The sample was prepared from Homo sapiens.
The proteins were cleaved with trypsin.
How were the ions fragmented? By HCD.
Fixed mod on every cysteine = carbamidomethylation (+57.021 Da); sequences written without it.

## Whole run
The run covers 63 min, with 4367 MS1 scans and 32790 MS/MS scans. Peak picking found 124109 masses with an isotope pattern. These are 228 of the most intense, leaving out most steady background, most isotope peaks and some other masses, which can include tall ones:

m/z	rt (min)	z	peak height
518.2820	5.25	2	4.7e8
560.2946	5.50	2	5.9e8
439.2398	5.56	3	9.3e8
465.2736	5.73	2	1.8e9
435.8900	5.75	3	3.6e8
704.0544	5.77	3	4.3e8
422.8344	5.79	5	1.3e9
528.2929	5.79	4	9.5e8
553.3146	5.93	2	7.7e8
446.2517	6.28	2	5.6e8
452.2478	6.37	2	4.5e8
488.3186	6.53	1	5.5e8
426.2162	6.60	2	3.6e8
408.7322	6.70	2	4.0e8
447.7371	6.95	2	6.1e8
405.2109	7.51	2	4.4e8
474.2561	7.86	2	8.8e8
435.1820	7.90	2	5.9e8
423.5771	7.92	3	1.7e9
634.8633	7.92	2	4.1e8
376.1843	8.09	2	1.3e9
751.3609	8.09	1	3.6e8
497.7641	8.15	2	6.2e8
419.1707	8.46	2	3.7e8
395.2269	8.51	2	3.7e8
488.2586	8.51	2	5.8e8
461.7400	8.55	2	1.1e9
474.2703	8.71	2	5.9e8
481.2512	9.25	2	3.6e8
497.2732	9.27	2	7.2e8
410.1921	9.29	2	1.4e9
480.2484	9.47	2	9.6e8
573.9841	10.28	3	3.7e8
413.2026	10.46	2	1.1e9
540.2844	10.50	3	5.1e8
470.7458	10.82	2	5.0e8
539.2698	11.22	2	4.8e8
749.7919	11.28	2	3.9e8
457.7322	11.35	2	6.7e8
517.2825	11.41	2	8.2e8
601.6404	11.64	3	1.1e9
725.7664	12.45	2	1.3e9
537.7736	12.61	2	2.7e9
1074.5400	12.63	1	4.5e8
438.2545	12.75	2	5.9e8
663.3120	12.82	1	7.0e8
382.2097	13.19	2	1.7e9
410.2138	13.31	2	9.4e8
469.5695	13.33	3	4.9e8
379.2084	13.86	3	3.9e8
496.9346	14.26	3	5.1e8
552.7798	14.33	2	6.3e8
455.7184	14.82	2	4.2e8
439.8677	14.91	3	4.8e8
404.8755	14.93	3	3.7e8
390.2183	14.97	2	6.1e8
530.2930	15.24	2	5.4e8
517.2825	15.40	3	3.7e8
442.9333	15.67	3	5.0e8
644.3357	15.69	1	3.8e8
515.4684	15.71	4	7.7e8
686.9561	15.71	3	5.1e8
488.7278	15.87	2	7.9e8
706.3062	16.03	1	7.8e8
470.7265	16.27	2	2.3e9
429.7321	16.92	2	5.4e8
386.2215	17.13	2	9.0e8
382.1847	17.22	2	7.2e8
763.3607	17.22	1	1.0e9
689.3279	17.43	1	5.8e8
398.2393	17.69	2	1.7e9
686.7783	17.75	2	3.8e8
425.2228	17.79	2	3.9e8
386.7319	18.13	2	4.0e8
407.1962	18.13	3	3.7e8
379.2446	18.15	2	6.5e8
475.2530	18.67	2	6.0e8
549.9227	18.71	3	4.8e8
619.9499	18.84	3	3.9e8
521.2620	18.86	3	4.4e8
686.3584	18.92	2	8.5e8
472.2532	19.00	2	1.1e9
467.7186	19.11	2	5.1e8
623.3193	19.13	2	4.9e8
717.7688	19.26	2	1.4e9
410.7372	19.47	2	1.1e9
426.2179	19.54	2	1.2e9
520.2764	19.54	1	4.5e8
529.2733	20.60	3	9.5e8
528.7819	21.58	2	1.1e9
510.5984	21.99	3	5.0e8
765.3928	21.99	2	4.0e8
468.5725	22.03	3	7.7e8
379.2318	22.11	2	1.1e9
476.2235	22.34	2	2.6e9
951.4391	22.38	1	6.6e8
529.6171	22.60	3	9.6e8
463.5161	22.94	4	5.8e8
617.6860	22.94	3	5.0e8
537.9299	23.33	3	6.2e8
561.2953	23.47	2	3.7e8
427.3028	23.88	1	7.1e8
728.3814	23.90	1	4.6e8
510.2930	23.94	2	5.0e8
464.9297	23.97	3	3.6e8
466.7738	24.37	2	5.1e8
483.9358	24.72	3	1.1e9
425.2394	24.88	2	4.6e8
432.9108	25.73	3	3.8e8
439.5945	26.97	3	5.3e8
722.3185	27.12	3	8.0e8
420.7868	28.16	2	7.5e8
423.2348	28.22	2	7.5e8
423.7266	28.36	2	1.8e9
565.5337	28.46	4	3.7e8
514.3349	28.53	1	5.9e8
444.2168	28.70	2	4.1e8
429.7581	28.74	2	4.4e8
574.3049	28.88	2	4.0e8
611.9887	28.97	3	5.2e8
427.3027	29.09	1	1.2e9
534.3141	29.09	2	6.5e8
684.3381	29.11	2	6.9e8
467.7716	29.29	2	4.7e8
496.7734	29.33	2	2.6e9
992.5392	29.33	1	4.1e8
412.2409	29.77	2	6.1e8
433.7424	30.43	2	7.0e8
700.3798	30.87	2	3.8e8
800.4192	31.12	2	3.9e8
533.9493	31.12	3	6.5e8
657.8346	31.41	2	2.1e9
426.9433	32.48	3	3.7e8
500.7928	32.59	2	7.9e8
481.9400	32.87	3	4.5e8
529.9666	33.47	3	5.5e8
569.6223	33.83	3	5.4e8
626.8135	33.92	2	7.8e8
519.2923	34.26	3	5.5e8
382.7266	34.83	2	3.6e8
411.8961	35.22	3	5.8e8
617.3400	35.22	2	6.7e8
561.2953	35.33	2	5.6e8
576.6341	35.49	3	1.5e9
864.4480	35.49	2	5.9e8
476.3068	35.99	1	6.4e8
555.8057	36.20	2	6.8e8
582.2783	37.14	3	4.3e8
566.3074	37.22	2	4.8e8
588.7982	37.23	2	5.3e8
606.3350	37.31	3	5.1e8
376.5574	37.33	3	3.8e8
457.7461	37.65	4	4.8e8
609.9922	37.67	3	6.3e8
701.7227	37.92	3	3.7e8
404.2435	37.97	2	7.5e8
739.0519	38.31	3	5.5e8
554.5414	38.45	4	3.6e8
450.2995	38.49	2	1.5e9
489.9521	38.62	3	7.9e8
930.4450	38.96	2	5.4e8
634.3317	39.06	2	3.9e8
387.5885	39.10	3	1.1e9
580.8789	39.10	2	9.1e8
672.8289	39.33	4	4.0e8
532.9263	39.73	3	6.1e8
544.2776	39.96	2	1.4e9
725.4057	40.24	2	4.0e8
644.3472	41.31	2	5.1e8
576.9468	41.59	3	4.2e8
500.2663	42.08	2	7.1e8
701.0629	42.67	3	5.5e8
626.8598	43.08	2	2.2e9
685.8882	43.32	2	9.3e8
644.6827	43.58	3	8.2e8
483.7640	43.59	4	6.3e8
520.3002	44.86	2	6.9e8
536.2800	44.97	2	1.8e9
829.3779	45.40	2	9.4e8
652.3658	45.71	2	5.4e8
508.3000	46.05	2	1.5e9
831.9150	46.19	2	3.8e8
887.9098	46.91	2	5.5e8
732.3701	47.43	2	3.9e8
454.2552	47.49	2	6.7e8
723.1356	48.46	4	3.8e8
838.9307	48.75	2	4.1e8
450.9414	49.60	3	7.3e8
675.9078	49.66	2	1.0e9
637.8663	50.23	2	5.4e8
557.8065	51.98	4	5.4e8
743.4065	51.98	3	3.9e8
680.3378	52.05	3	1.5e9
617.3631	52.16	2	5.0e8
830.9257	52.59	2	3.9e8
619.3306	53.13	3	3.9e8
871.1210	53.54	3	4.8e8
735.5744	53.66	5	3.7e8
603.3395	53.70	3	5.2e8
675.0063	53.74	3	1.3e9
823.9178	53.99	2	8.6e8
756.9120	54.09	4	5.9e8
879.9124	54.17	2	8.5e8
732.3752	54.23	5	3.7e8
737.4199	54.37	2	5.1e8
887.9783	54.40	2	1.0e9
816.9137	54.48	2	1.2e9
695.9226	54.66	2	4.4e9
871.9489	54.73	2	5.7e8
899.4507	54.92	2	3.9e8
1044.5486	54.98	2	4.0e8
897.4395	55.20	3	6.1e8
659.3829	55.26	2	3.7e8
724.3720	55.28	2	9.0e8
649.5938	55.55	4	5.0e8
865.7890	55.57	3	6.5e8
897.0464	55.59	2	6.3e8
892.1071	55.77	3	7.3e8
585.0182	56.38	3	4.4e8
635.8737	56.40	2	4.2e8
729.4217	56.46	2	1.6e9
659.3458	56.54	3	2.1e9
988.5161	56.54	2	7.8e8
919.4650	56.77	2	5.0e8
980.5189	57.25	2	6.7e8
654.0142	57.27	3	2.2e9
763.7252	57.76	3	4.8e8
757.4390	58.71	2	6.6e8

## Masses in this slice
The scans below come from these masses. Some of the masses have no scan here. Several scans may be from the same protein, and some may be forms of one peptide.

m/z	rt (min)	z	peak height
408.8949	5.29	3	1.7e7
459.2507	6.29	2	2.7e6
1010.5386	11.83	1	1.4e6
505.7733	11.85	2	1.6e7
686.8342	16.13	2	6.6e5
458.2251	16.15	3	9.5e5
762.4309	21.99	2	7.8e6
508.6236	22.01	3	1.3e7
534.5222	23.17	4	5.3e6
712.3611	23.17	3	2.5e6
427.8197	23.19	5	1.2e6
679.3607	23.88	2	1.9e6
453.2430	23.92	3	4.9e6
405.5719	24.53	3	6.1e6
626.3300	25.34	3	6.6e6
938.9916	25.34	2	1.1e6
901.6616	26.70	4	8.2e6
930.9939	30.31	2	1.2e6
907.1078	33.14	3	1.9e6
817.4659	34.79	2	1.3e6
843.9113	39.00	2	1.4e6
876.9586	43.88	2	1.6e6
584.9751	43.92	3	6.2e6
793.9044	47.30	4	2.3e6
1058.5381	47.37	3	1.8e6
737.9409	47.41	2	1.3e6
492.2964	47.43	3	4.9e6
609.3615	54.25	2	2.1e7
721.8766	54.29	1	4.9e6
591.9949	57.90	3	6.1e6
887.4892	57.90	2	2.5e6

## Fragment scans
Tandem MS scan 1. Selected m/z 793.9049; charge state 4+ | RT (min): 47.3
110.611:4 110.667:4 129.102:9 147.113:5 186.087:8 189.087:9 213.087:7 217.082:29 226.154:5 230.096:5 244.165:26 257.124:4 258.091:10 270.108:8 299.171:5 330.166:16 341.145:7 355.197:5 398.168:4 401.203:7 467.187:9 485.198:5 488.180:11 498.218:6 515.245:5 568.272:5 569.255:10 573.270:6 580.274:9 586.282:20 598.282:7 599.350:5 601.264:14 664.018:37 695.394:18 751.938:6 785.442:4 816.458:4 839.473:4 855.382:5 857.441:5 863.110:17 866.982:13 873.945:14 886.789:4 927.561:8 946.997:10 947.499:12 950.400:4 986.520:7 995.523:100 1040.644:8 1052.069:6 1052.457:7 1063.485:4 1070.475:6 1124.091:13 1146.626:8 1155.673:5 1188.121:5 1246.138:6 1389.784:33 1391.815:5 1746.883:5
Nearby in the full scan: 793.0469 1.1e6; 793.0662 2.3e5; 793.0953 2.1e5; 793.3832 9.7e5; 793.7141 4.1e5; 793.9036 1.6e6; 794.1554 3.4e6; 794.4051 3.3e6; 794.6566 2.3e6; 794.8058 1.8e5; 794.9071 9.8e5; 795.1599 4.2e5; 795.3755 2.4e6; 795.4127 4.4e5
Interpretation: SEIANAPDGAGSLPCTELPHDLSLKNIQPK (confident)
Fragment matches:
ion	m/z
y1-H2O	129.102
y1	147.113
internal AN	186.087
a2	189.087
internal PD	213.087
b2	217.082
y2-H2O	226.154
internal PC-CO	230.096
y2	244.165
internal ANA	257.124
internal PC	258.091
internal PDG	270.108
internal IAN	299.171
b3	330.166
internal APDG	341.145
y3-NH3	355.197
internal NAPD	398.168
b4	401.203
internal PDGAGS	485.198
internal PCTE	488.180
b5-NH3	498.218
b5	515.245
b6-H2O	568.272
b6-NH3	569.255
b6	586.282
y5	599.350
internal PCTEL	601.264
y17(3+)	664.018
y12(2+)	695.394
y13(2+)	751.938
y14(2+)	816.458
b9	855.382
y24(3+)	863.110
y15(2+)	866.982
y25(3+)	886.789
y8	927.561
y16(2+)	946.997
y16(2+) isotope	947.499
y17-H2O(2+)	986.520
y17(2+)	995.523
y9	1040.644
y18(2+)	1052.069
b12-H2O	1052.457
b12	1070.475
y20(2+)	1124.091
y10	1155.673
y22(2+)	1188.121
y12	1389.784

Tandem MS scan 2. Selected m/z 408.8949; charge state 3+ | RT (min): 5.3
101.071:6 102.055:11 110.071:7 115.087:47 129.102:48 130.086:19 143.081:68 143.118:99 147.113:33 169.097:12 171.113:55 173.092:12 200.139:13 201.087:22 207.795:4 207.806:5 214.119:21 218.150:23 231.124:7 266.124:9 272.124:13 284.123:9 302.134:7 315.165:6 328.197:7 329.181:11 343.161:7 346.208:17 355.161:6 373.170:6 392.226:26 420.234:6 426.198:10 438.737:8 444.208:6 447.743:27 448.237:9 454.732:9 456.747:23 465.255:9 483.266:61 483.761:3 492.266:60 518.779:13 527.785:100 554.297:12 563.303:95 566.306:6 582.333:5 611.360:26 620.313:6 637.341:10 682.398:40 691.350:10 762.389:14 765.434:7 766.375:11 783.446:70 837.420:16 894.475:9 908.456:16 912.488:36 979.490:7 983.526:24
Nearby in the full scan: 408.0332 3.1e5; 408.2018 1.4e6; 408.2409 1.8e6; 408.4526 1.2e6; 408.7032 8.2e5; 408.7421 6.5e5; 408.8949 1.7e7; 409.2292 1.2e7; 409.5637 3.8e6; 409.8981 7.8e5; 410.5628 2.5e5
Interpretation: VAAAETAKHQAK (confident)
Fragment matches:
ion	m/z
Imm-Q	101.071
Imm-E	102.055
Imm-H	110.071
internal AA-CO	115.087
y1-H2O	129.102
y1-NH3	130.086
internal AA	143.081
a2	143.118
y1	147.113
b2	171.113
internal TA	173.092
y2-H2O	200.139
internal AE	201.087
internal AAA	214.119
y2	218.150
internal HQ	266.124
internal AAE	272.124
internal AET-H2O	284.123
internal AET	302.134
y3-H2O	328.197
y3-NH3	329.181
internal AAAE	343.161
y3	346.208
internal AAET	373.170
y7(2+)	392.226
y8-H2O(2+)	447.743
y8-NH3(2+)	448.237
y8(2+)	456.747
y4-H2O	465.255
y4	483.266
y9(2+)	492.266
y10-H2O(2+)	518.779
y10(2+)	527.785
y11-H2O(2+)	554.297
y11(2+)	563.303
y5	611.360
y6	682.398
y7-H2O	765.434
y7	783.446
y8-H2O	894.475
y8	912.488
y9	983.526

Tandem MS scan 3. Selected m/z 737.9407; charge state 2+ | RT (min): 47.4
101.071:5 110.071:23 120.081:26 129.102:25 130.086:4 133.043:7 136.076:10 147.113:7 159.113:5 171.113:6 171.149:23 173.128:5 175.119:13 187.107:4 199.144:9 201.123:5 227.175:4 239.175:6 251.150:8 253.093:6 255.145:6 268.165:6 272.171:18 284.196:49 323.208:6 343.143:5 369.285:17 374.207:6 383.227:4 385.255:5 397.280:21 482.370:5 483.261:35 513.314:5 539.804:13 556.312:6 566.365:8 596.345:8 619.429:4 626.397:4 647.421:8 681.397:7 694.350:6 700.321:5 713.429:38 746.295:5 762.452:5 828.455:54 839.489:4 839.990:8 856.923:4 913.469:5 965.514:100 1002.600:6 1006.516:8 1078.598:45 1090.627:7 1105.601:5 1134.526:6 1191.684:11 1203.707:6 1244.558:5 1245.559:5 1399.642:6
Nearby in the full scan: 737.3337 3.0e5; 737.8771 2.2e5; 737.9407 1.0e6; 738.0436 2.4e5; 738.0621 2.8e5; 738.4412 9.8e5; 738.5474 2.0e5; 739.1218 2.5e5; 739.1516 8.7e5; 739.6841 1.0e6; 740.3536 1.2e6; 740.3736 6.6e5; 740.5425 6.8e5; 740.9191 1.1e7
Interpretation: LGLLLHDSIQIPR (confident)
Fragment matches:
ion	m/z
Imm-Q	101.071
Imm-H	110.071
b2	171.113
internal SI-CO	173.128
y1	175.119
internal SI	201.123
internal LL	227.175
internal LH	251.150
internal HD	253.093
y2-NH3	255.145
y2	272.171
b3	284.196
a4	369.285
y3	385.255
b4	397.280
y8(2+)	483.261
y4	513.314
y9(2+)	539.804
y10(2+)	596.345
a6	619.429
y5	626.397
b6	647.421
y12(2+)	681.397
y6	713.429
b7	762.452
y7	828.455
y8	965.514
y9	1078.598
b10	1090.627
y10	1191.684
b11	1203.707

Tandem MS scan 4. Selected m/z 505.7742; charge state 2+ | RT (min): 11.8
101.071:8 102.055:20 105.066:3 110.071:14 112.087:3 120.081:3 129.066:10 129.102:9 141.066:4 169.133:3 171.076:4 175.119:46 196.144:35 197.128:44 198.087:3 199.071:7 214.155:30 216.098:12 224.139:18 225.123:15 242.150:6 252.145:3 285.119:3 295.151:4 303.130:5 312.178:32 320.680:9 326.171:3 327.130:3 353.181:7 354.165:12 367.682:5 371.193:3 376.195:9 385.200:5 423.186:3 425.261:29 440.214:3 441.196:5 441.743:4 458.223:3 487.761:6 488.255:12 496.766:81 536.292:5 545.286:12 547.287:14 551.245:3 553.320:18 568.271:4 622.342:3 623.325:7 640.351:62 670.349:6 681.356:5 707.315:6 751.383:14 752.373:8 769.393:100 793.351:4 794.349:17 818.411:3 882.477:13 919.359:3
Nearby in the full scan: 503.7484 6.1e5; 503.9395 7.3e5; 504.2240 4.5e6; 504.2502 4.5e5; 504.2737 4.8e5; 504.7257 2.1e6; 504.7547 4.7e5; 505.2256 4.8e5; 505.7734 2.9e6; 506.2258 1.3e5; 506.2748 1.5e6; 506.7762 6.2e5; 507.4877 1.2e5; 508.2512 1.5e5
Interpretation: QLESQLHR (confident)
Fragment matches:
ion	m/z
a1	101.071
Imm-E	102.055
Imm-H	110.071
Imm-R-NH3	112.087
y1	175.119
internal SQ-H2O	198.087
a2	214.155
internal SQ	216.098
b2-H2O	224.139
b2-NH3	225.123
b2	242.150
y2-NH3	295.151
y2	312.178
y5(2+)	320.680
b3-H2O	353.181
b3-NH3	354.165
b3	371.193
y6-H2O(2+)	376.195
y6(2+)	385.200
y3	425.261
b4-H2O	440.214
b4-NH3	441.196
y7(2+)	441.743
b4	458.223
precursor-H2O(2+)	496.766
y4-NH3	536.292
y4	553.320
b5-H2O	568.271
y5-H2O	622.342
y5-NH3	623.325
y5	640.351
b6-H2O	681.356
y6-H2O	751.383
y6-NH3	752.373
y6	769.393
b7-H2O	818.411
y7	882.477

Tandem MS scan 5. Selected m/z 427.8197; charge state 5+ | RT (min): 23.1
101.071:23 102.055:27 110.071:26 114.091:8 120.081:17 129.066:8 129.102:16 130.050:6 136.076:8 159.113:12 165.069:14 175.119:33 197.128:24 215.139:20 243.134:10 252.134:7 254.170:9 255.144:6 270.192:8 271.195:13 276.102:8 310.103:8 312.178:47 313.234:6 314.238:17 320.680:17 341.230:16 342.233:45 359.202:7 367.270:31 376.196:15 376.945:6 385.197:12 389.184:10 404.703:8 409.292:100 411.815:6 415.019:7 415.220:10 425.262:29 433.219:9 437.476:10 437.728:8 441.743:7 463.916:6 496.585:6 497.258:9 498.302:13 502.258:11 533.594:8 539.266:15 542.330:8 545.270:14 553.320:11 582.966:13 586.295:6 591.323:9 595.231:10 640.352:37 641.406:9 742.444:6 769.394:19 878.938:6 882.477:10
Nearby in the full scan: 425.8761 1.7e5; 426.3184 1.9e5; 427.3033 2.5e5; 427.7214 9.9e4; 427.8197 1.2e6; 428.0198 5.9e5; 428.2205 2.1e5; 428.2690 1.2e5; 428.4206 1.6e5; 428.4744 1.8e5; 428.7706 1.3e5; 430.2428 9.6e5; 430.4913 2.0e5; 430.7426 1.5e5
Against scan 4, this peptide measures about 1124.53 Da heavier. The peaks in common include that scan's y3, y4, y5, y5(2+), y6, y6(2+), y7 and y7(2+).
Interpretation: M[+15.9949]QILEDHNKQLESQLHR (confident)
Fragment matches:
ion	m/z
Imm-Q	101.071
Imm-E	102.055
Imm-H	110.071
y1	175.119
b2	276.102
y2	312.178
y5(2+)	320.680
y6-H2O(2+)	376.196
y6(2+)	385.197
b3	389.184
precursor-CH4SO(5+)	415.019
precursor-CH4SO(5+) isotope	415.220
y3	425.262
y7(2+)	441.743
y11(3+)	463.916
y8-NH3(2+)	497.258
y12(3+)	502.258
y13(3+)	545.270
y4	553.320
y14(3+)	582.966
y5	640.352
y6	769.394
y7	882.477

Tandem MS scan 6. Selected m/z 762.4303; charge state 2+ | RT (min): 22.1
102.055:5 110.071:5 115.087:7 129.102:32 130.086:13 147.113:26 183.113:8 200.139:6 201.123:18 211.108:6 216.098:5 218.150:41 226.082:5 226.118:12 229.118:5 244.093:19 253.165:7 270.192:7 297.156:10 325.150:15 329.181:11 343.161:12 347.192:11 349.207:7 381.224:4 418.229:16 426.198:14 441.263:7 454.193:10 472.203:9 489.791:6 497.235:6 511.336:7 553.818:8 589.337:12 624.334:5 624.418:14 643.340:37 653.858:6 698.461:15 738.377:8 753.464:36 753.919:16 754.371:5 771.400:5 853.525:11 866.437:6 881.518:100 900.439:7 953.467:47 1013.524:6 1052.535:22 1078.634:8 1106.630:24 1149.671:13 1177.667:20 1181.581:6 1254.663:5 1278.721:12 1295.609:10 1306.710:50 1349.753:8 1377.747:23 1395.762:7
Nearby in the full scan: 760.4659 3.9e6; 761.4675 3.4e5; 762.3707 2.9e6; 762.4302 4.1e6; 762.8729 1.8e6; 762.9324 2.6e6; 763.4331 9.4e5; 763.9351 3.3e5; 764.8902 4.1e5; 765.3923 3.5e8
Interpretation: LRQLLEQPQAEAK (confident)
Fragment matches:
ion	m/z
Imm-E	102.055
y1-H2O	129.102
y1-NH3	130.086
y1	147.113
y2-H2O	200.139
y2-NH3	201.123
y2	218.150
internal QP	226.118
b2-NH3	253.165
b2	270.192
internal PQA	297.156
y3-H2O	329.181
y3	347.192
b3-NH3	381.224
y4	418.229
internal PQAE	426.198
b7(2+)	441.263
b8(2+)	489.791
internal PQAEA	497.235
b4	511.336
b9(2+)	553.818
b10(2+)	589.337
b5	624.418
y6	643.340
b11(2+)	653.858
b6	753.464
precursor-NH3(2+)	753.919
y7-NH3	754.371
y7	771.400
a7	853.525
b7	881.518
y8	900.439
y9	1013.524
a9	1078.634
b9	1106.630
a10	1149.671
b10	1177.667
y11	1254.663
a11	1278.721
b11	1306.710
a12	1349.753
b12	1377.747
Likely also present: EVNEVSQNFQTTK/2 at m/z 762.37, with b2 229.118, b3 343.161, y3 349.207, b4 472.203, y5 624.334, y6 738.377, y7 866.437, y8 953.467, y9 1052.535, y10 1181.581

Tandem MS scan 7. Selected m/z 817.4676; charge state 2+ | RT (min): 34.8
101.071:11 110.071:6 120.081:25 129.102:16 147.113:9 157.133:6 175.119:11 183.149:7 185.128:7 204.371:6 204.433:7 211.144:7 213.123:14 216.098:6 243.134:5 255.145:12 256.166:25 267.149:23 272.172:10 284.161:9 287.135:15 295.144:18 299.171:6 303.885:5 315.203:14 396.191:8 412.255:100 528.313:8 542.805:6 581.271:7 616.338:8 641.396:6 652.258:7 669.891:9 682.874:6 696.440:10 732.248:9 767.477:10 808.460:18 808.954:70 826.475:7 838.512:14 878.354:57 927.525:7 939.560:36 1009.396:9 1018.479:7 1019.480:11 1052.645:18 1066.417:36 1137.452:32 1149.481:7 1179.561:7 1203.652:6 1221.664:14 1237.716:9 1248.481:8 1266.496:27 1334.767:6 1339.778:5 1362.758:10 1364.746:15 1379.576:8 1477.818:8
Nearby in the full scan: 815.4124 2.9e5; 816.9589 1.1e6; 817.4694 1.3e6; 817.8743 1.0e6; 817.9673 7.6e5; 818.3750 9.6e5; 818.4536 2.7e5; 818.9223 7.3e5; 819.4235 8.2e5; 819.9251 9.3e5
Interpretation: FFTGQITAAGKVPPAK with an M+1 precursor (probable)
Fragment matches:
ion	m/z
Imm-Q	101.071
Imm-F	120.081
y1-H2O	129.102
y1	147.113
a2	267.149
internal TGQ	287.135
b2	295.144
internal GQI	299.171
y3	315.203
b3	396.191
y4	412.255
b5	581.271
y14(2+)	669.891
y7	696.440
y8	767.477
y9	838.512
y10	939.560
y11	1052.645
b12-H2O	1203.652
b12	1221.664
y13	1237.716

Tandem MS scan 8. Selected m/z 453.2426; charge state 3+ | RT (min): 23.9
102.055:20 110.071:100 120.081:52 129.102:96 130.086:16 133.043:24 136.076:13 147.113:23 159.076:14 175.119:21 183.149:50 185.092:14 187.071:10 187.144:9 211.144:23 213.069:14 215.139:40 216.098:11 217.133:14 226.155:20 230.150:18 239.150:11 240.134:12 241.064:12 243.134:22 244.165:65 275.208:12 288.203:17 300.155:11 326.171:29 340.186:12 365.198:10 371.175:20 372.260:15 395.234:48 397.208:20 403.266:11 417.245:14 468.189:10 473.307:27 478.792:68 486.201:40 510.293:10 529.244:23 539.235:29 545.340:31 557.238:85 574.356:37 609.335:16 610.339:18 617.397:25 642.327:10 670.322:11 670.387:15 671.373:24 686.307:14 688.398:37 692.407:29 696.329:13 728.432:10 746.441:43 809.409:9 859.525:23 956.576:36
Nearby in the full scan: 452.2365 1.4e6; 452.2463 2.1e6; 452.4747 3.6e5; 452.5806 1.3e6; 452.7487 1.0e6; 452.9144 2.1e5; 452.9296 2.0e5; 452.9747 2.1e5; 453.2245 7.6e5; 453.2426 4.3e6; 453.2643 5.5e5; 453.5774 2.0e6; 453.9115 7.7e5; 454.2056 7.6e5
Interpretation: CPLDALNTTKPK (confident)
Fragment matches:
ion	m/z
y1-H2O	129.102
y1-NH3	130.086
a1	133.043
y1	147.113
y2-H2O	226.155
y2	244.165
internal PLD	326.171
b3	371.175
y3	372.260
internal PLDA	397.208
b4-H2O	468.189
y4	473.307
b4	486.201
internal PLDAL	510.293
a5	529.244
b5	557.238
y5	574.356
a6	642.327
b6	670.322
y6-H2O	670.387
y6-NH3	671.373
y6	688.398
Likely also present: IEGTPLETIQKK/3 at m/z 452.93, with b2 243.134, y2 275.208, b3 300.155, y3 403.266, y5 617.397, y6 746.441, y7 859.525, y8 956.576

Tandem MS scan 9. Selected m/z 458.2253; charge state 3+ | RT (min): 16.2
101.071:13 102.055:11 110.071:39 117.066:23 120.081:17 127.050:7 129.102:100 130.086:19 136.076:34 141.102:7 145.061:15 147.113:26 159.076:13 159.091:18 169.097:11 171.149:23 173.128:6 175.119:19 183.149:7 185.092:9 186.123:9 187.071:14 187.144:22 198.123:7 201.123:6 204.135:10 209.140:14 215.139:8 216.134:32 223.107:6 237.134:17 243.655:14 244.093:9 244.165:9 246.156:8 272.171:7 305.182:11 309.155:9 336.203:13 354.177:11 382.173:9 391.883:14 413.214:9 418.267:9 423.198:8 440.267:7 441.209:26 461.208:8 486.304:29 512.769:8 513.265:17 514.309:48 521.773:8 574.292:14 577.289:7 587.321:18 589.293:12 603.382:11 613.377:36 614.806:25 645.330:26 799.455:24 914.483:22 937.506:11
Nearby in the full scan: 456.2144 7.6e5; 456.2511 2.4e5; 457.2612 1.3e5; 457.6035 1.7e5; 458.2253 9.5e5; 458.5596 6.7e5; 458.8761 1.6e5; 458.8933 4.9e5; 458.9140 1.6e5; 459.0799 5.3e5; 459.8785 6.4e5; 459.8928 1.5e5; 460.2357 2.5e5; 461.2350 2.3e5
Interpretation: GSGEQDWVNRPK (confident)
Fragment matches:
ion	m/z
Imm-Q	101.071
Imm-E	102.055
a2	117.066
b2-H2O	127.050
y1-H2O	129.102
y1-NH3	130.086
b2	145.061
y1	147.113
Imm-W	159.091
y2	244.165
y8-H2O(2+)	512.769
y8-NH3(2+)	513.265
y4	514.309
y8(2+)	521.773
y9-H2O(2+)	577.289
y5	613.377
y10(2+)	614.806
y6	799.455
y7	914.483

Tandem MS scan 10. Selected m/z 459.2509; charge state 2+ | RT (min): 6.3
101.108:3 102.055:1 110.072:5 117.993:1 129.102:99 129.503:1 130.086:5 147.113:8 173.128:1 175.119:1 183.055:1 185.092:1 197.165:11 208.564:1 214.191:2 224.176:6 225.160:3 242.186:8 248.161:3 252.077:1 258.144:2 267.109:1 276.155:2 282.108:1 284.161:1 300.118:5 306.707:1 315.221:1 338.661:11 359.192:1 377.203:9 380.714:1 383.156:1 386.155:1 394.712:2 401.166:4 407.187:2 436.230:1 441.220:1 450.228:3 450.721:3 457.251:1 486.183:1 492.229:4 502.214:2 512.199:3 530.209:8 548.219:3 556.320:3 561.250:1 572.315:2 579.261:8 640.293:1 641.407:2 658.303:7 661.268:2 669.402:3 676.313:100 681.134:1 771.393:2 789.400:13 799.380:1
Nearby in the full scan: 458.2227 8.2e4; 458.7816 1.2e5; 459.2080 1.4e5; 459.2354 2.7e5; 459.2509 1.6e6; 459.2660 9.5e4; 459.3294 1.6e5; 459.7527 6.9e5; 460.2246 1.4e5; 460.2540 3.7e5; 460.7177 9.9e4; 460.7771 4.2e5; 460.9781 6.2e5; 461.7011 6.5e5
Interpretation: KLPSDTEK (confident)
Fragment matches:
ion	m/z
a1	101.108
Imm-E	102.055
y1-H2O	129.102
y1-NH3	130.086
y1	147.113
internal PS	185.092
a2	214.191
b2-H2O	224.176
b2-NH3	225.160
b2	242.186
y2-H2O	258.144
y2	276.155
internal PSD-H2O	282.108
internal PSD	300.118
y6(2+)	338.661
y3-H2O	359.192
y3	377.203
internal PSDT	401.166
y4	492.229
internal PSDTE	530.209
y5-H2O	561.250
y5	579.261
y6-H2O	658.303
y6	676.313
b7	771.393
y7	789.400

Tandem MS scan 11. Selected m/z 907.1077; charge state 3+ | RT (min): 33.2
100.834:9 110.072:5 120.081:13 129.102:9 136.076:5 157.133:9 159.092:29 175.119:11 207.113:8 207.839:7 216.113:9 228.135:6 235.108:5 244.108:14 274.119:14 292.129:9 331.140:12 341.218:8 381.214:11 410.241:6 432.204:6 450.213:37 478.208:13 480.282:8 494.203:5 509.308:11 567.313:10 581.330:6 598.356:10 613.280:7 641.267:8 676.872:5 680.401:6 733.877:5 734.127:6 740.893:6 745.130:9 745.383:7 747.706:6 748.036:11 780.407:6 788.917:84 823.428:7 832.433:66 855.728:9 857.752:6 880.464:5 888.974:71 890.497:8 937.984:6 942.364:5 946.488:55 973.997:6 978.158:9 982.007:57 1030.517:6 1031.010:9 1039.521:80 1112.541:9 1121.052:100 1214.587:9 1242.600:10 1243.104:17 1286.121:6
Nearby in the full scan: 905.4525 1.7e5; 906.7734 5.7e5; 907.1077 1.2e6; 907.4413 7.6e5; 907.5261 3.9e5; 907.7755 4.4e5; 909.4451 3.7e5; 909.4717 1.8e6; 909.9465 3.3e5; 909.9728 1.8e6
Interpretation: FSGWYDADLSPAGHEEAKRGGQALR with an M+1 precursor (probable)
Fragment matches:
ion	m/z
Imm-H	110.072
Imm-F	120.081
Imm-Y	136.076
Imm-W	159.092
y1	175.119
a2	207.113
internal GW-CO	216.113
b2	235.108
internal GW	244.108
b3-H2O	274.119
b3	292.129
internal SGW	331.140
a4	450.213
b4	478.208
internal SGWY	494.203
a5	613.280
b5	641.267
y15-NH3(2+)	780.407
y15(2+)	788.917
y16-H2O(2+)	823.428
y16(2+)	832.433
y24(3+)	857.752
y17-NH3(2+)	880.464
y17(2+)	888.974
y18-NH3(2+)	937.984
b8	942.364
y18(2+)	946.488
y19(2+)	982.007
y20-H2O(2+)	1030.517
y20-NH3(2+)	1031.010
y20(2+)	1039.521
y21-NH3(2+)	1112.541
y21(2+)	1121.052
y23(2+)	1242.600
y23(2+) isotope	1243.104
y24(2+)	1286.121

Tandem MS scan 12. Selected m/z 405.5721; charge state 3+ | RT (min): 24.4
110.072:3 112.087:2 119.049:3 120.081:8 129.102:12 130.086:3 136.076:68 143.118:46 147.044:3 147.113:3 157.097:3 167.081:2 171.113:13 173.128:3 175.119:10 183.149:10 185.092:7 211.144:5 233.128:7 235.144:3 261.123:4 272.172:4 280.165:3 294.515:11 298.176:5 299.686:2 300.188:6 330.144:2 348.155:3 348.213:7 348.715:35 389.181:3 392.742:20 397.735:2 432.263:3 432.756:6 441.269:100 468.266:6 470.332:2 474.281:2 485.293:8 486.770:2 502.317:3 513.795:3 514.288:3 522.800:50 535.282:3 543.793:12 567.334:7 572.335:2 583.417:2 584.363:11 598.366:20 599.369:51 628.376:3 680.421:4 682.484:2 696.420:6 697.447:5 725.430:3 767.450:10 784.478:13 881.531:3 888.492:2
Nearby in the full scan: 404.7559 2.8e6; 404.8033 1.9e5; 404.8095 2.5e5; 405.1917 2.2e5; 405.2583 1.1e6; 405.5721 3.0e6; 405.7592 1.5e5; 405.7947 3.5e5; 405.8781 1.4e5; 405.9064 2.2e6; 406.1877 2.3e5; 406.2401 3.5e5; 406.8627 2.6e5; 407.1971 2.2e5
Interpretation: not identified

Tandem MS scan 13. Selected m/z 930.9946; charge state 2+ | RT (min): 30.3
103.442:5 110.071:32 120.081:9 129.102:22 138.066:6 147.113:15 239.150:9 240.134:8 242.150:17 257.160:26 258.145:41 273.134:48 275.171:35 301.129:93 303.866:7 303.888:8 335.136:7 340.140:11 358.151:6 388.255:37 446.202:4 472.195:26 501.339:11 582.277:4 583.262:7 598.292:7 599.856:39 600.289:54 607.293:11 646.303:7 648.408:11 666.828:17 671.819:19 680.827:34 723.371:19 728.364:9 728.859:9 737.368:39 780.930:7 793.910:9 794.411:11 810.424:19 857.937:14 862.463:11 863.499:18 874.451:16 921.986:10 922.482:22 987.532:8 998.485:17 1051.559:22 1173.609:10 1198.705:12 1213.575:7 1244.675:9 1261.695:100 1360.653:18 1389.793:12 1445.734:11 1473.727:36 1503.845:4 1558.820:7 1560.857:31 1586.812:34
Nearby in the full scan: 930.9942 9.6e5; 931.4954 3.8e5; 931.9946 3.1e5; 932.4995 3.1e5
Interpretation: HYGNKPIGMGGTFIIQK (confident)
Fragment matches:
ion	m/z
Imm-H	110.071
Imm-F	120.081
y1-H2O	129.102
y1	147.113
internal IQ	242.150
y2-H2O	257.160
y2-NH3	258.145
a2	273.134
y2	275.171
b2	301.129
internal YGN	335.136
b3-H2O	340.140
b3	358.151
y3	388.255
b4	472.195
y4	501.339
b5-H2O	582.277
b5-NH3	583.262
b12-H2O(2+)	598.292
b5	600.289
b12(2+)	607.293
y5	648.408
b13-H2O(2+)	671.819
b13(2+)	680.827
b14-H2O(2+)	728.364
b14-NH3(2+)	728.859
b14(2+)	737.368
y15(2+)	780.930
b15(2+)	793.910
b15(2+) isotope	794.411
b7	810.424
b16(2+)	857.937
y16(2+)	862.463
y8	863.499
precursor-H2O(2+)	921.986
precursor-NH3(2+)	922.482
b9	998.485
y10	1051.559
b12	1213.575
y12-NH3	1244.675
y12	1261.695
b13	1360.653
y13	1389.793
a14	1445.734
b14	1473.727
y14	1503.845
a15	1558.820
y15	1560.857
b15	1586.812

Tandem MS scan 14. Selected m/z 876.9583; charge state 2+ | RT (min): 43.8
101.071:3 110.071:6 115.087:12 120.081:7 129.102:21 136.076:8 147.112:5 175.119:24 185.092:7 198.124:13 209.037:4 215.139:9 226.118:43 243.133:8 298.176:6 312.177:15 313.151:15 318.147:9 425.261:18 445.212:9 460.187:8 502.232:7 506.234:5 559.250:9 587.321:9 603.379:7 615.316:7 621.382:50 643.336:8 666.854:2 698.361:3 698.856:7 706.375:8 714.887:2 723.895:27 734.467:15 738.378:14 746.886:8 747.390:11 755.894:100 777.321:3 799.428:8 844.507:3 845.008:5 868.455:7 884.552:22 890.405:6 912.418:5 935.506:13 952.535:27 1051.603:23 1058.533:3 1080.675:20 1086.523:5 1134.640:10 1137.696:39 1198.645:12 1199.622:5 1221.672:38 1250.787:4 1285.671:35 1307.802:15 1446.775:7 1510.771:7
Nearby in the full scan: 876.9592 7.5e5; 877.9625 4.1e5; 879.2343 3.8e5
Interpretation: LEPQSM[+15.9949]VW[+31.9898]LPVLHR (probable)
Fragment matches:
ion	m/z
Imm-Q	101.071
Imm-H	110.071
y1	175.119
internal PQ-CO	198.124
a2	215.139
internal PQ	226.118
b2	243.133
y2	312.177
internal PQS	313.151
y3	425.261
internal PQSM[+15.9949]	460.187
internal PQSM[+15.9949]V	559.250
y5	621.382
y10(2+)	643.336
y11-H2O(2+)	698.361
y11-NH3(2+)	698.856
y12-CH4SO(2+)	723.895
y6	734.467
y12-H2O(2+)	746.886
y12-H2O(2+) isotope	747.390
y12(2+)	755.894
internal PQSM[+15.9949]VW[+31.9898]	777.321
y7-NH3	935.506
y7	952.535
y8	1051.603
y9-CH4SO	1134.640
y9	1198.645
y10-CH4SO	1221.672
y10	1285.671
y12-CH4SO	1446.775
y12	1510.771

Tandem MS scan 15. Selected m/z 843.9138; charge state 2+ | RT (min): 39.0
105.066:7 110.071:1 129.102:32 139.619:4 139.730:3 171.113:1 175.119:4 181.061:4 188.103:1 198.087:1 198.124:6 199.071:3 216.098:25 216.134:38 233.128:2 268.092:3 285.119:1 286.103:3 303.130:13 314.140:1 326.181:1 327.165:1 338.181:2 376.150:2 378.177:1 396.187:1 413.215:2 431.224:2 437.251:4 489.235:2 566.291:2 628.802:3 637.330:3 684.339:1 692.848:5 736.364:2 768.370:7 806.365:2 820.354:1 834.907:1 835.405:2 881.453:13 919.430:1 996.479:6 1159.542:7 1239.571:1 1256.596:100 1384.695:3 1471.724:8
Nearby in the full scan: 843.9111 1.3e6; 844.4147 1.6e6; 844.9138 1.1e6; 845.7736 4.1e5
Interpretation: SQSKPYDIMAEVYR (confident)
Fragment matches:
ion	m/z
y1	175.119
a2	188.103
b2-H2O	198.087
internal SK-H2O	198.124
b2-NH3	199.071
b2	216.098
internal SK	216.134
b3-H2O	285.119
b3-NH3	286.103
b3	303.130
y2	338.181
internal PYD	376.150
b4-H2O	413.215
b4	431.224
y3	437.251
internal PYDI	489.235
y4	566.291
y10(2+)	628.802
y5	637.330
y11-NH3(2+)	684.339
y11(2+)	692.848
y12(2+)	736.364
y6	768.370
b7	806.365
precursor-H2O(2+)	834.907
precursor-H2O(2+) isotope	835.405
y7	881.453
y8	996.479
y9	1159.542
y10-NH3	1239.571
y10	1256.596
y11	1384.695
y12	1471.724

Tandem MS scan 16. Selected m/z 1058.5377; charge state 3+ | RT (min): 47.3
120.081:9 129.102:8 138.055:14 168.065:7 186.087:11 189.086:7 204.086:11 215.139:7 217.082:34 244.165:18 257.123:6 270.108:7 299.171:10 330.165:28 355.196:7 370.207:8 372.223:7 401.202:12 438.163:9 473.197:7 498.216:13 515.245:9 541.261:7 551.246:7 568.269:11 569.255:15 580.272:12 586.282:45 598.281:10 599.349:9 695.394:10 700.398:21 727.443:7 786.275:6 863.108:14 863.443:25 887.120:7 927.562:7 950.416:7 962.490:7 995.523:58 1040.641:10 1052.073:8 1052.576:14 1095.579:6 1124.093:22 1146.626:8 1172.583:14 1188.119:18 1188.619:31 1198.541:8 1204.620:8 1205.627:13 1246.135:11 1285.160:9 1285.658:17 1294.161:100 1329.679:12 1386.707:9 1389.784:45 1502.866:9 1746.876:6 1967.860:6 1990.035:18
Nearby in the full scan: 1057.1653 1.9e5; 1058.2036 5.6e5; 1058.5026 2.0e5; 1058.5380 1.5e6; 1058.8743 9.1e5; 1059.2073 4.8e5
Interpretation: SEIANAPDGAGSLPCTELPHDLSLKNIQPK with an M+1 precursor (confident)
Fragment matches:
ion	m/z
y1-H2O	129.102
internal AN	186.087
a2	189.086
b2	217.082
y2	244.165
internal ANA	257.123
internal PDG	270.108
internal IAN	299.171
b3	330.165
y3-NH3	355.196
internal IANA	370.207
y3	372.223
b4	401.202
b5-NH3	498.216
b5	515.245
b6-H2O	568.269
b6-NH3	569.255
b6	586.282
y5	599.349
y12(2+)	695.394
y6	727.443
y8	927.562
y17(2+)	995.523
y9	1040.641
y18(2+)	1052.073
y18(2+) isotope	1052.576
y19(2+)	1095.579
y20(2+)	1124.093
y22(2+)	1188.119
y22(2+) isotope	1188.619
y24-H2O(2+)	1285.160
y24-NH3(2+)	1285.658
y24(2+)	1294.161
y25(2+)	1329.679
y26(2+)	1386.707
y12	1389.784
y13	1502.866
y17	1990.035

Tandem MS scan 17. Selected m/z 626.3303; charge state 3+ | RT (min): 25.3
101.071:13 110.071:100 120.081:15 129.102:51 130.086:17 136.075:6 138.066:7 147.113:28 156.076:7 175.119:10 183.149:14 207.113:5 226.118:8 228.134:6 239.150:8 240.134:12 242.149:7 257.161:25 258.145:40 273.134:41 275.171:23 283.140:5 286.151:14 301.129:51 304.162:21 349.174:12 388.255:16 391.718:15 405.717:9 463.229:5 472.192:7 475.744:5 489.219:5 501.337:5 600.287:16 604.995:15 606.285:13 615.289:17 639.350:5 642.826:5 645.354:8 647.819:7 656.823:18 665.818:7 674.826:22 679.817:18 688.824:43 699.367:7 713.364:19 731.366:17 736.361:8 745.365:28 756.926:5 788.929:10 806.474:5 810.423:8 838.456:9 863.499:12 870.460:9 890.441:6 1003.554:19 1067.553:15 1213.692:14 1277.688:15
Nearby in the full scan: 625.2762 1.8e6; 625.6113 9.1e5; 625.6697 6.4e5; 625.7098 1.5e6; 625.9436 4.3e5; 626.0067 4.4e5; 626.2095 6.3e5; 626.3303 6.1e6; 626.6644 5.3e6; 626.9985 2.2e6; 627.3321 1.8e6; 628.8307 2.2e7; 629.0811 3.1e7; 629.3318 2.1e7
Compared with scan 13, this peptide measures about 15.99 Da heavier. The peaks in common include scan 13's b4, b5, b7, y1, y2, y3, y4 and y8. Moved by the same mass, divided by the ion's charge: that scan's b12(2+) to 615.289, b13(2+) to 688.824, b14(2+) to 745.365, y10 to 1067.553, y12 to 1277.688.
Interpretation: HYGNKPIGM[+15.9949]GGTFIIQK (confident)
Fragment matches:
ion	m/z
Imm-Q	101.071
Imm-H	110.071
Imm-F	120.081
y1-H2O	129.102
y1-NH3	130.086
Imm-Y	136.075
y1	147.113
internal IQ	242.149
y2-H2O	257.161
y2-NH3	258.145
a2	273.134
y2	275.171
b2	301.129
b6(2+)	349.174
y3	388.255
b7(2+)	405.717
internal YGNK	463.229
b4	472.192
y4	501.337
b5	600.287
precursor-CH4SO(3+)	604.995
b12-H2O(2+)	606.285
b12(2+)	615.289
y12(2+)	639.350
b13-H2O(2+)	679.817
b13(2+)	688.824
b14-H2O(2+)	736.361
b14(2+)	745.365
y15-CH4SO(2+)	756.926
y15(2+)	788.929
y7	806.474
b7	810.423
y16-CH4SO(2+)	838.456
y8	863.499
y16(2+)	870.460
y10-CH4SO	1003.554
y10	1067.553
y12-CH4SO	1213.692
y12	1277.688

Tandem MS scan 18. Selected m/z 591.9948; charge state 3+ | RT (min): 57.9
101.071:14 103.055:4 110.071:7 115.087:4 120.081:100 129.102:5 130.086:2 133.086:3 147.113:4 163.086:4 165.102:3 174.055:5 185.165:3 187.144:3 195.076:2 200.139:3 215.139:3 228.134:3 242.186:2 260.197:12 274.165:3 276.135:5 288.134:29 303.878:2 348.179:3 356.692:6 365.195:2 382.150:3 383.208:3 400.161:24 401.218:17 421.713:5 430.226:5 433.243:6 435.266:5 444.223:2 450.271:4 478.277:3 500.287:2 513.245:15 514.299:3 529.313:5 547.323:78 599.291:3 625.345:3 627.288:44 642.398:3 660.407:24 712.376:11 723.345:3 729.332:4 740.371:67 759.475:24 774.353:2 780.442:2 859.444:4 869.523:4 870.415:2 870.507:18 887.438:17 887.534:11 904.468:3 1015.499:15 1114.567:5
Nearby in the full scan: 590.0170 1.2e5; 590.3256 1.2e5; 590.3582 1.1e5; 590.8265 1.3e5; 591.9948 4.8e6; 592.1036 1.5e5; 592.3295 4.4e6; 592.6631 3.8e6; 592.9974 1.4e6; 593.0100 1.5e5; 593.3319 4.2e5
Interpretation: DFHINLFQVLPW[+3.9949]LK (probable)
Fragment matches:
ion	m/z
Imm-Q	101.071
Imm-H	110.071
Imm-F	120.081
y1-H2O	129.102
y1-NH3	130.086
y1	147.113
internal IN-CO	200.139
internal IN	228.134
y2-H2O	242.186
y2	260.197
y4(2+)	274.165
internal FQ	276.135
internal PW[+3.9949]	288.134
internal HIN	365.195
b3-H2O	382.150
b3	400.161
internal LPW[+3.9949]	401.218
y3-NH3	433.243
b7(2+)	444.223
y3	450.271
internal HINL	478.277
internal VLPW[+3.9949]	500.287
b4	513.245
internal LPW[+3.9949]L	514.299
y4-H2O	529.313
y4	547.323
a5	599.291
b5	627.288
y5	660.407
a6	712.376
b6-NH3	723.345
b6	740.371
y6	759.475
a7	859.444
b7-NH3	870.415
y7-NH3	870.507
b7	887.438
y7	887.534
b8	1015.499
b9	1114.567

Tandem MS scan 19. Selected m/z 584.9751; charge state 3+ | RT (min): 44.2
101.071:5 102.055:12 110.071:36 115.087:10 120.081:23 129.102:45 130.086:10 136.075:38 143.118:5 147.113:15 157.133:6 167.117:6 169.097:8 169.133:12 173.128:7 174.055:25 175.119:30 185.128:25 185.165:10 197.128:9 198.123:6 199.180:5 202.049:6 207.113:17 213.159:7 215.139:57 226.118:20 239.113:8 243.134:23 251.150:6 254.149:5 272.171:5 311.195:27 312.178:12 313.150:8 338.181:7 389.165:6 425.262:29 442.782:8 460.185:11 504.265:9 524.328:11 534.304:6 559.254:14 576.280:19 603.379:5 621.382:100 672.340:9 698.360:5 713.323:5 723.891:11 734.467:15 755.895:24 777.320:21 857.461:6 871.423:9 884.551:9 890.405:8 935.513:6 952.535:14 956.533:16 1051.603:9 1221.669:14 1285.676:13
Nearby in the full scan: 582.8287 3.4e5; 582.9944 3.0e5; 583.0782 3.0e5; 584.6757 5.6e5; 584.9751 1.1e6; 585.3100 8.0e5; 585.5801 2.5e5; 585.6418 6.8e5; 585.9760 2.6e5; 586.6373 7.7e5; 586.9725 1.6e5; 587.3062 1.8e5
Same neutral mass as scan 14, at another charge and at about the same time. The peaks in common include scan 14's y2, y3, y5, y6, y7, y8, y10 and y12(2+).
Interpretation: LEPQSM[+15.9949]VW[+31.9898]LPVLHR (probable)
Fragment matches:
ion	m/z
Imm-Q	101.071
Imm-E	102.055
Imm-H	110.071
internal PV-CO	169.133
y1	175.119
internal VL-CO	185.165
internal PV	197.128
internal PQ-CO	198.123
internal VL	213.159
a2	215.139
internal PQ	226.118
b2	243.134
internal LH	251.150
y5(2+)	311.195
y2	312.178
internal PQS	313.150
y3	425.262
internal PQSM[+15.9949]	460.185
y12(3+)	504.265
y4	524.328
internal PQSM[+15.9949]V	559.254
y5	621.382
y11-H2O(2+)	698.360
y12-CH4SO(2+)	723.891
y6	734.467
y12(2+)	755.895
internal PQSM[+15.9949]VW[+31.9898]	777.320
y7-NH3	935.513
y7	952.535
y8	1051.603
y10-CH4SO	1221.669
y10	1285.676

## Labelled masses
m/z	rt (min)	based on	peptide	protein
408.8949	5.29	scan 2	VAAAETAKHQAK	DMD (or a close relative)
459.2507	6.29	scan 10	KLPSDTEK	RTN4
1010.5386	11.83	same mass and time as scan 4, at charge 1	QLESQLHR	DMD (or a close relative)
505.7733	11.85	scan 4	QLESQLHR	DMD (or a close relative)
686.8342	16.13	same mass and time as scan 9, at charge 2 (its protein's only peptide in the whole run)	GSGEQDWVNRPK	IRF2BP2 (rests on one peptide)
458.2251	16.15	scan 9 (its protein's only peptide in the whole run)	GSGEQDWVNRPK	IRF2BP2 (rests on one peptide)
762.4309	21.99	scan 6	LRQLLEQPQAEAK	DMD
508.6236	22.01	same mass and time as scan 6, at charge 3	LRQLLEQPQAEAK	DMD
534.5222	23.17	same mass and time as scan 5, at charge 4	M[+15.9949]QILEDHNKQLESQLHR	DMD (or a close relative)
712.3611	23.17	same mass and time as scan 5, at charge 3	M[+15.9949]QILEDHNKQLESQLHR	DMD (or a close relative)
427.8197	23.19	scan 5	M[+15.9949]QILEDHNKQLESQLHR	DMD (or a close relative)
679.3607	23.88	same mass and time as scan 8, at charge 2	CPLDALNTTKPK	PRKAA2
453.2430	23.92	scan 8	CPLDALNTTKPK	PRKAA2
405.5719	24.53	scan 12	not assigned	-
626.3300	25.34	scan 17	HYGNKPIGM[+15.9949]GGTFIIQK	C11orf54
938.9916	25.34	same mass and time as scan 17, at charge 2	HYGNKPIGM[+15.9949]GGTFIIQK	C11orf54
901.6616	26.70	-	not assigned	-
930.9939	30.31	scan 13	HYGNKPIGMGGTFIIQK	C11orf54
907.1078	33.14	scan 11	FSGWYDADLSPAGHEEAKRGGQALR with an M+1 precursor	PGAM1
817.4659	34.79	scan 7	FFTGQITAAGKVPPAK with an M+1 precursor	NNT
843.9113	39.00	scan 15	SQSKPYDIMAEVYR	PRKAA2
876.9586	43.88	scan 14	LEPQSM[+15.9949]VW[+31.9898]LPVLHR	DMD (or a close relative)
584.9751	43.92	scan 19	LEPQSM[+15.9949]VW[+31.9898]LPVLHR	DMD (or a close relative)
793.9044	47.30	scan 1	SEIANAPDGAGSLPCTELPHDLSLKNIQPK	RTN4
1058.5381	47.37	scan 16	SEIANAPDGAGSLPCTELPHDLSLKNIQPK with an M+1 precursor	RTN4
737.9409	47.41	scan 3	LGLLLHDSIQIPR	DMD
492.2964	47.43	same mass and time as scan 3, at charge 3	LGLLLHDSIQIPR	DMD
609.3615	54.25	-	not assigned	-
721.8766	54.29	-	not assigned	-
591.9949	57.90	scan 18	DFHINLFQVLPW[+3.9949]LK	CFB
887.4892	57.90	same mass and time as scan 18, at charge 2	DFHINLFQVLPW[+3.9949]LK	CFB

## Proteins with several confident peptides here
- Scans 1, 10 and 16: 2 peptides of Reticulon-4 (RTN4, Q9NQC3). These scans cover residues 898-927 and 980-987 of its 1192 residues.
- Scans 2, 3, 4, 5, 6, 14 and 19: 6 peptides of Dystrophin (DMD, P11532). These scans cover residues 3234-3246, 3287-3312 and 3576-3605 of its 3685 residues. 4 of the peptides could also come from a close relative.
- Scans 8 and 15: 2 peptides of 5'-AMP-activated protein kinase catalytic subunit alpha-2 (PRKAA2, P54646). These scans cover residues 382-393 and 408-421 of its 552 residues.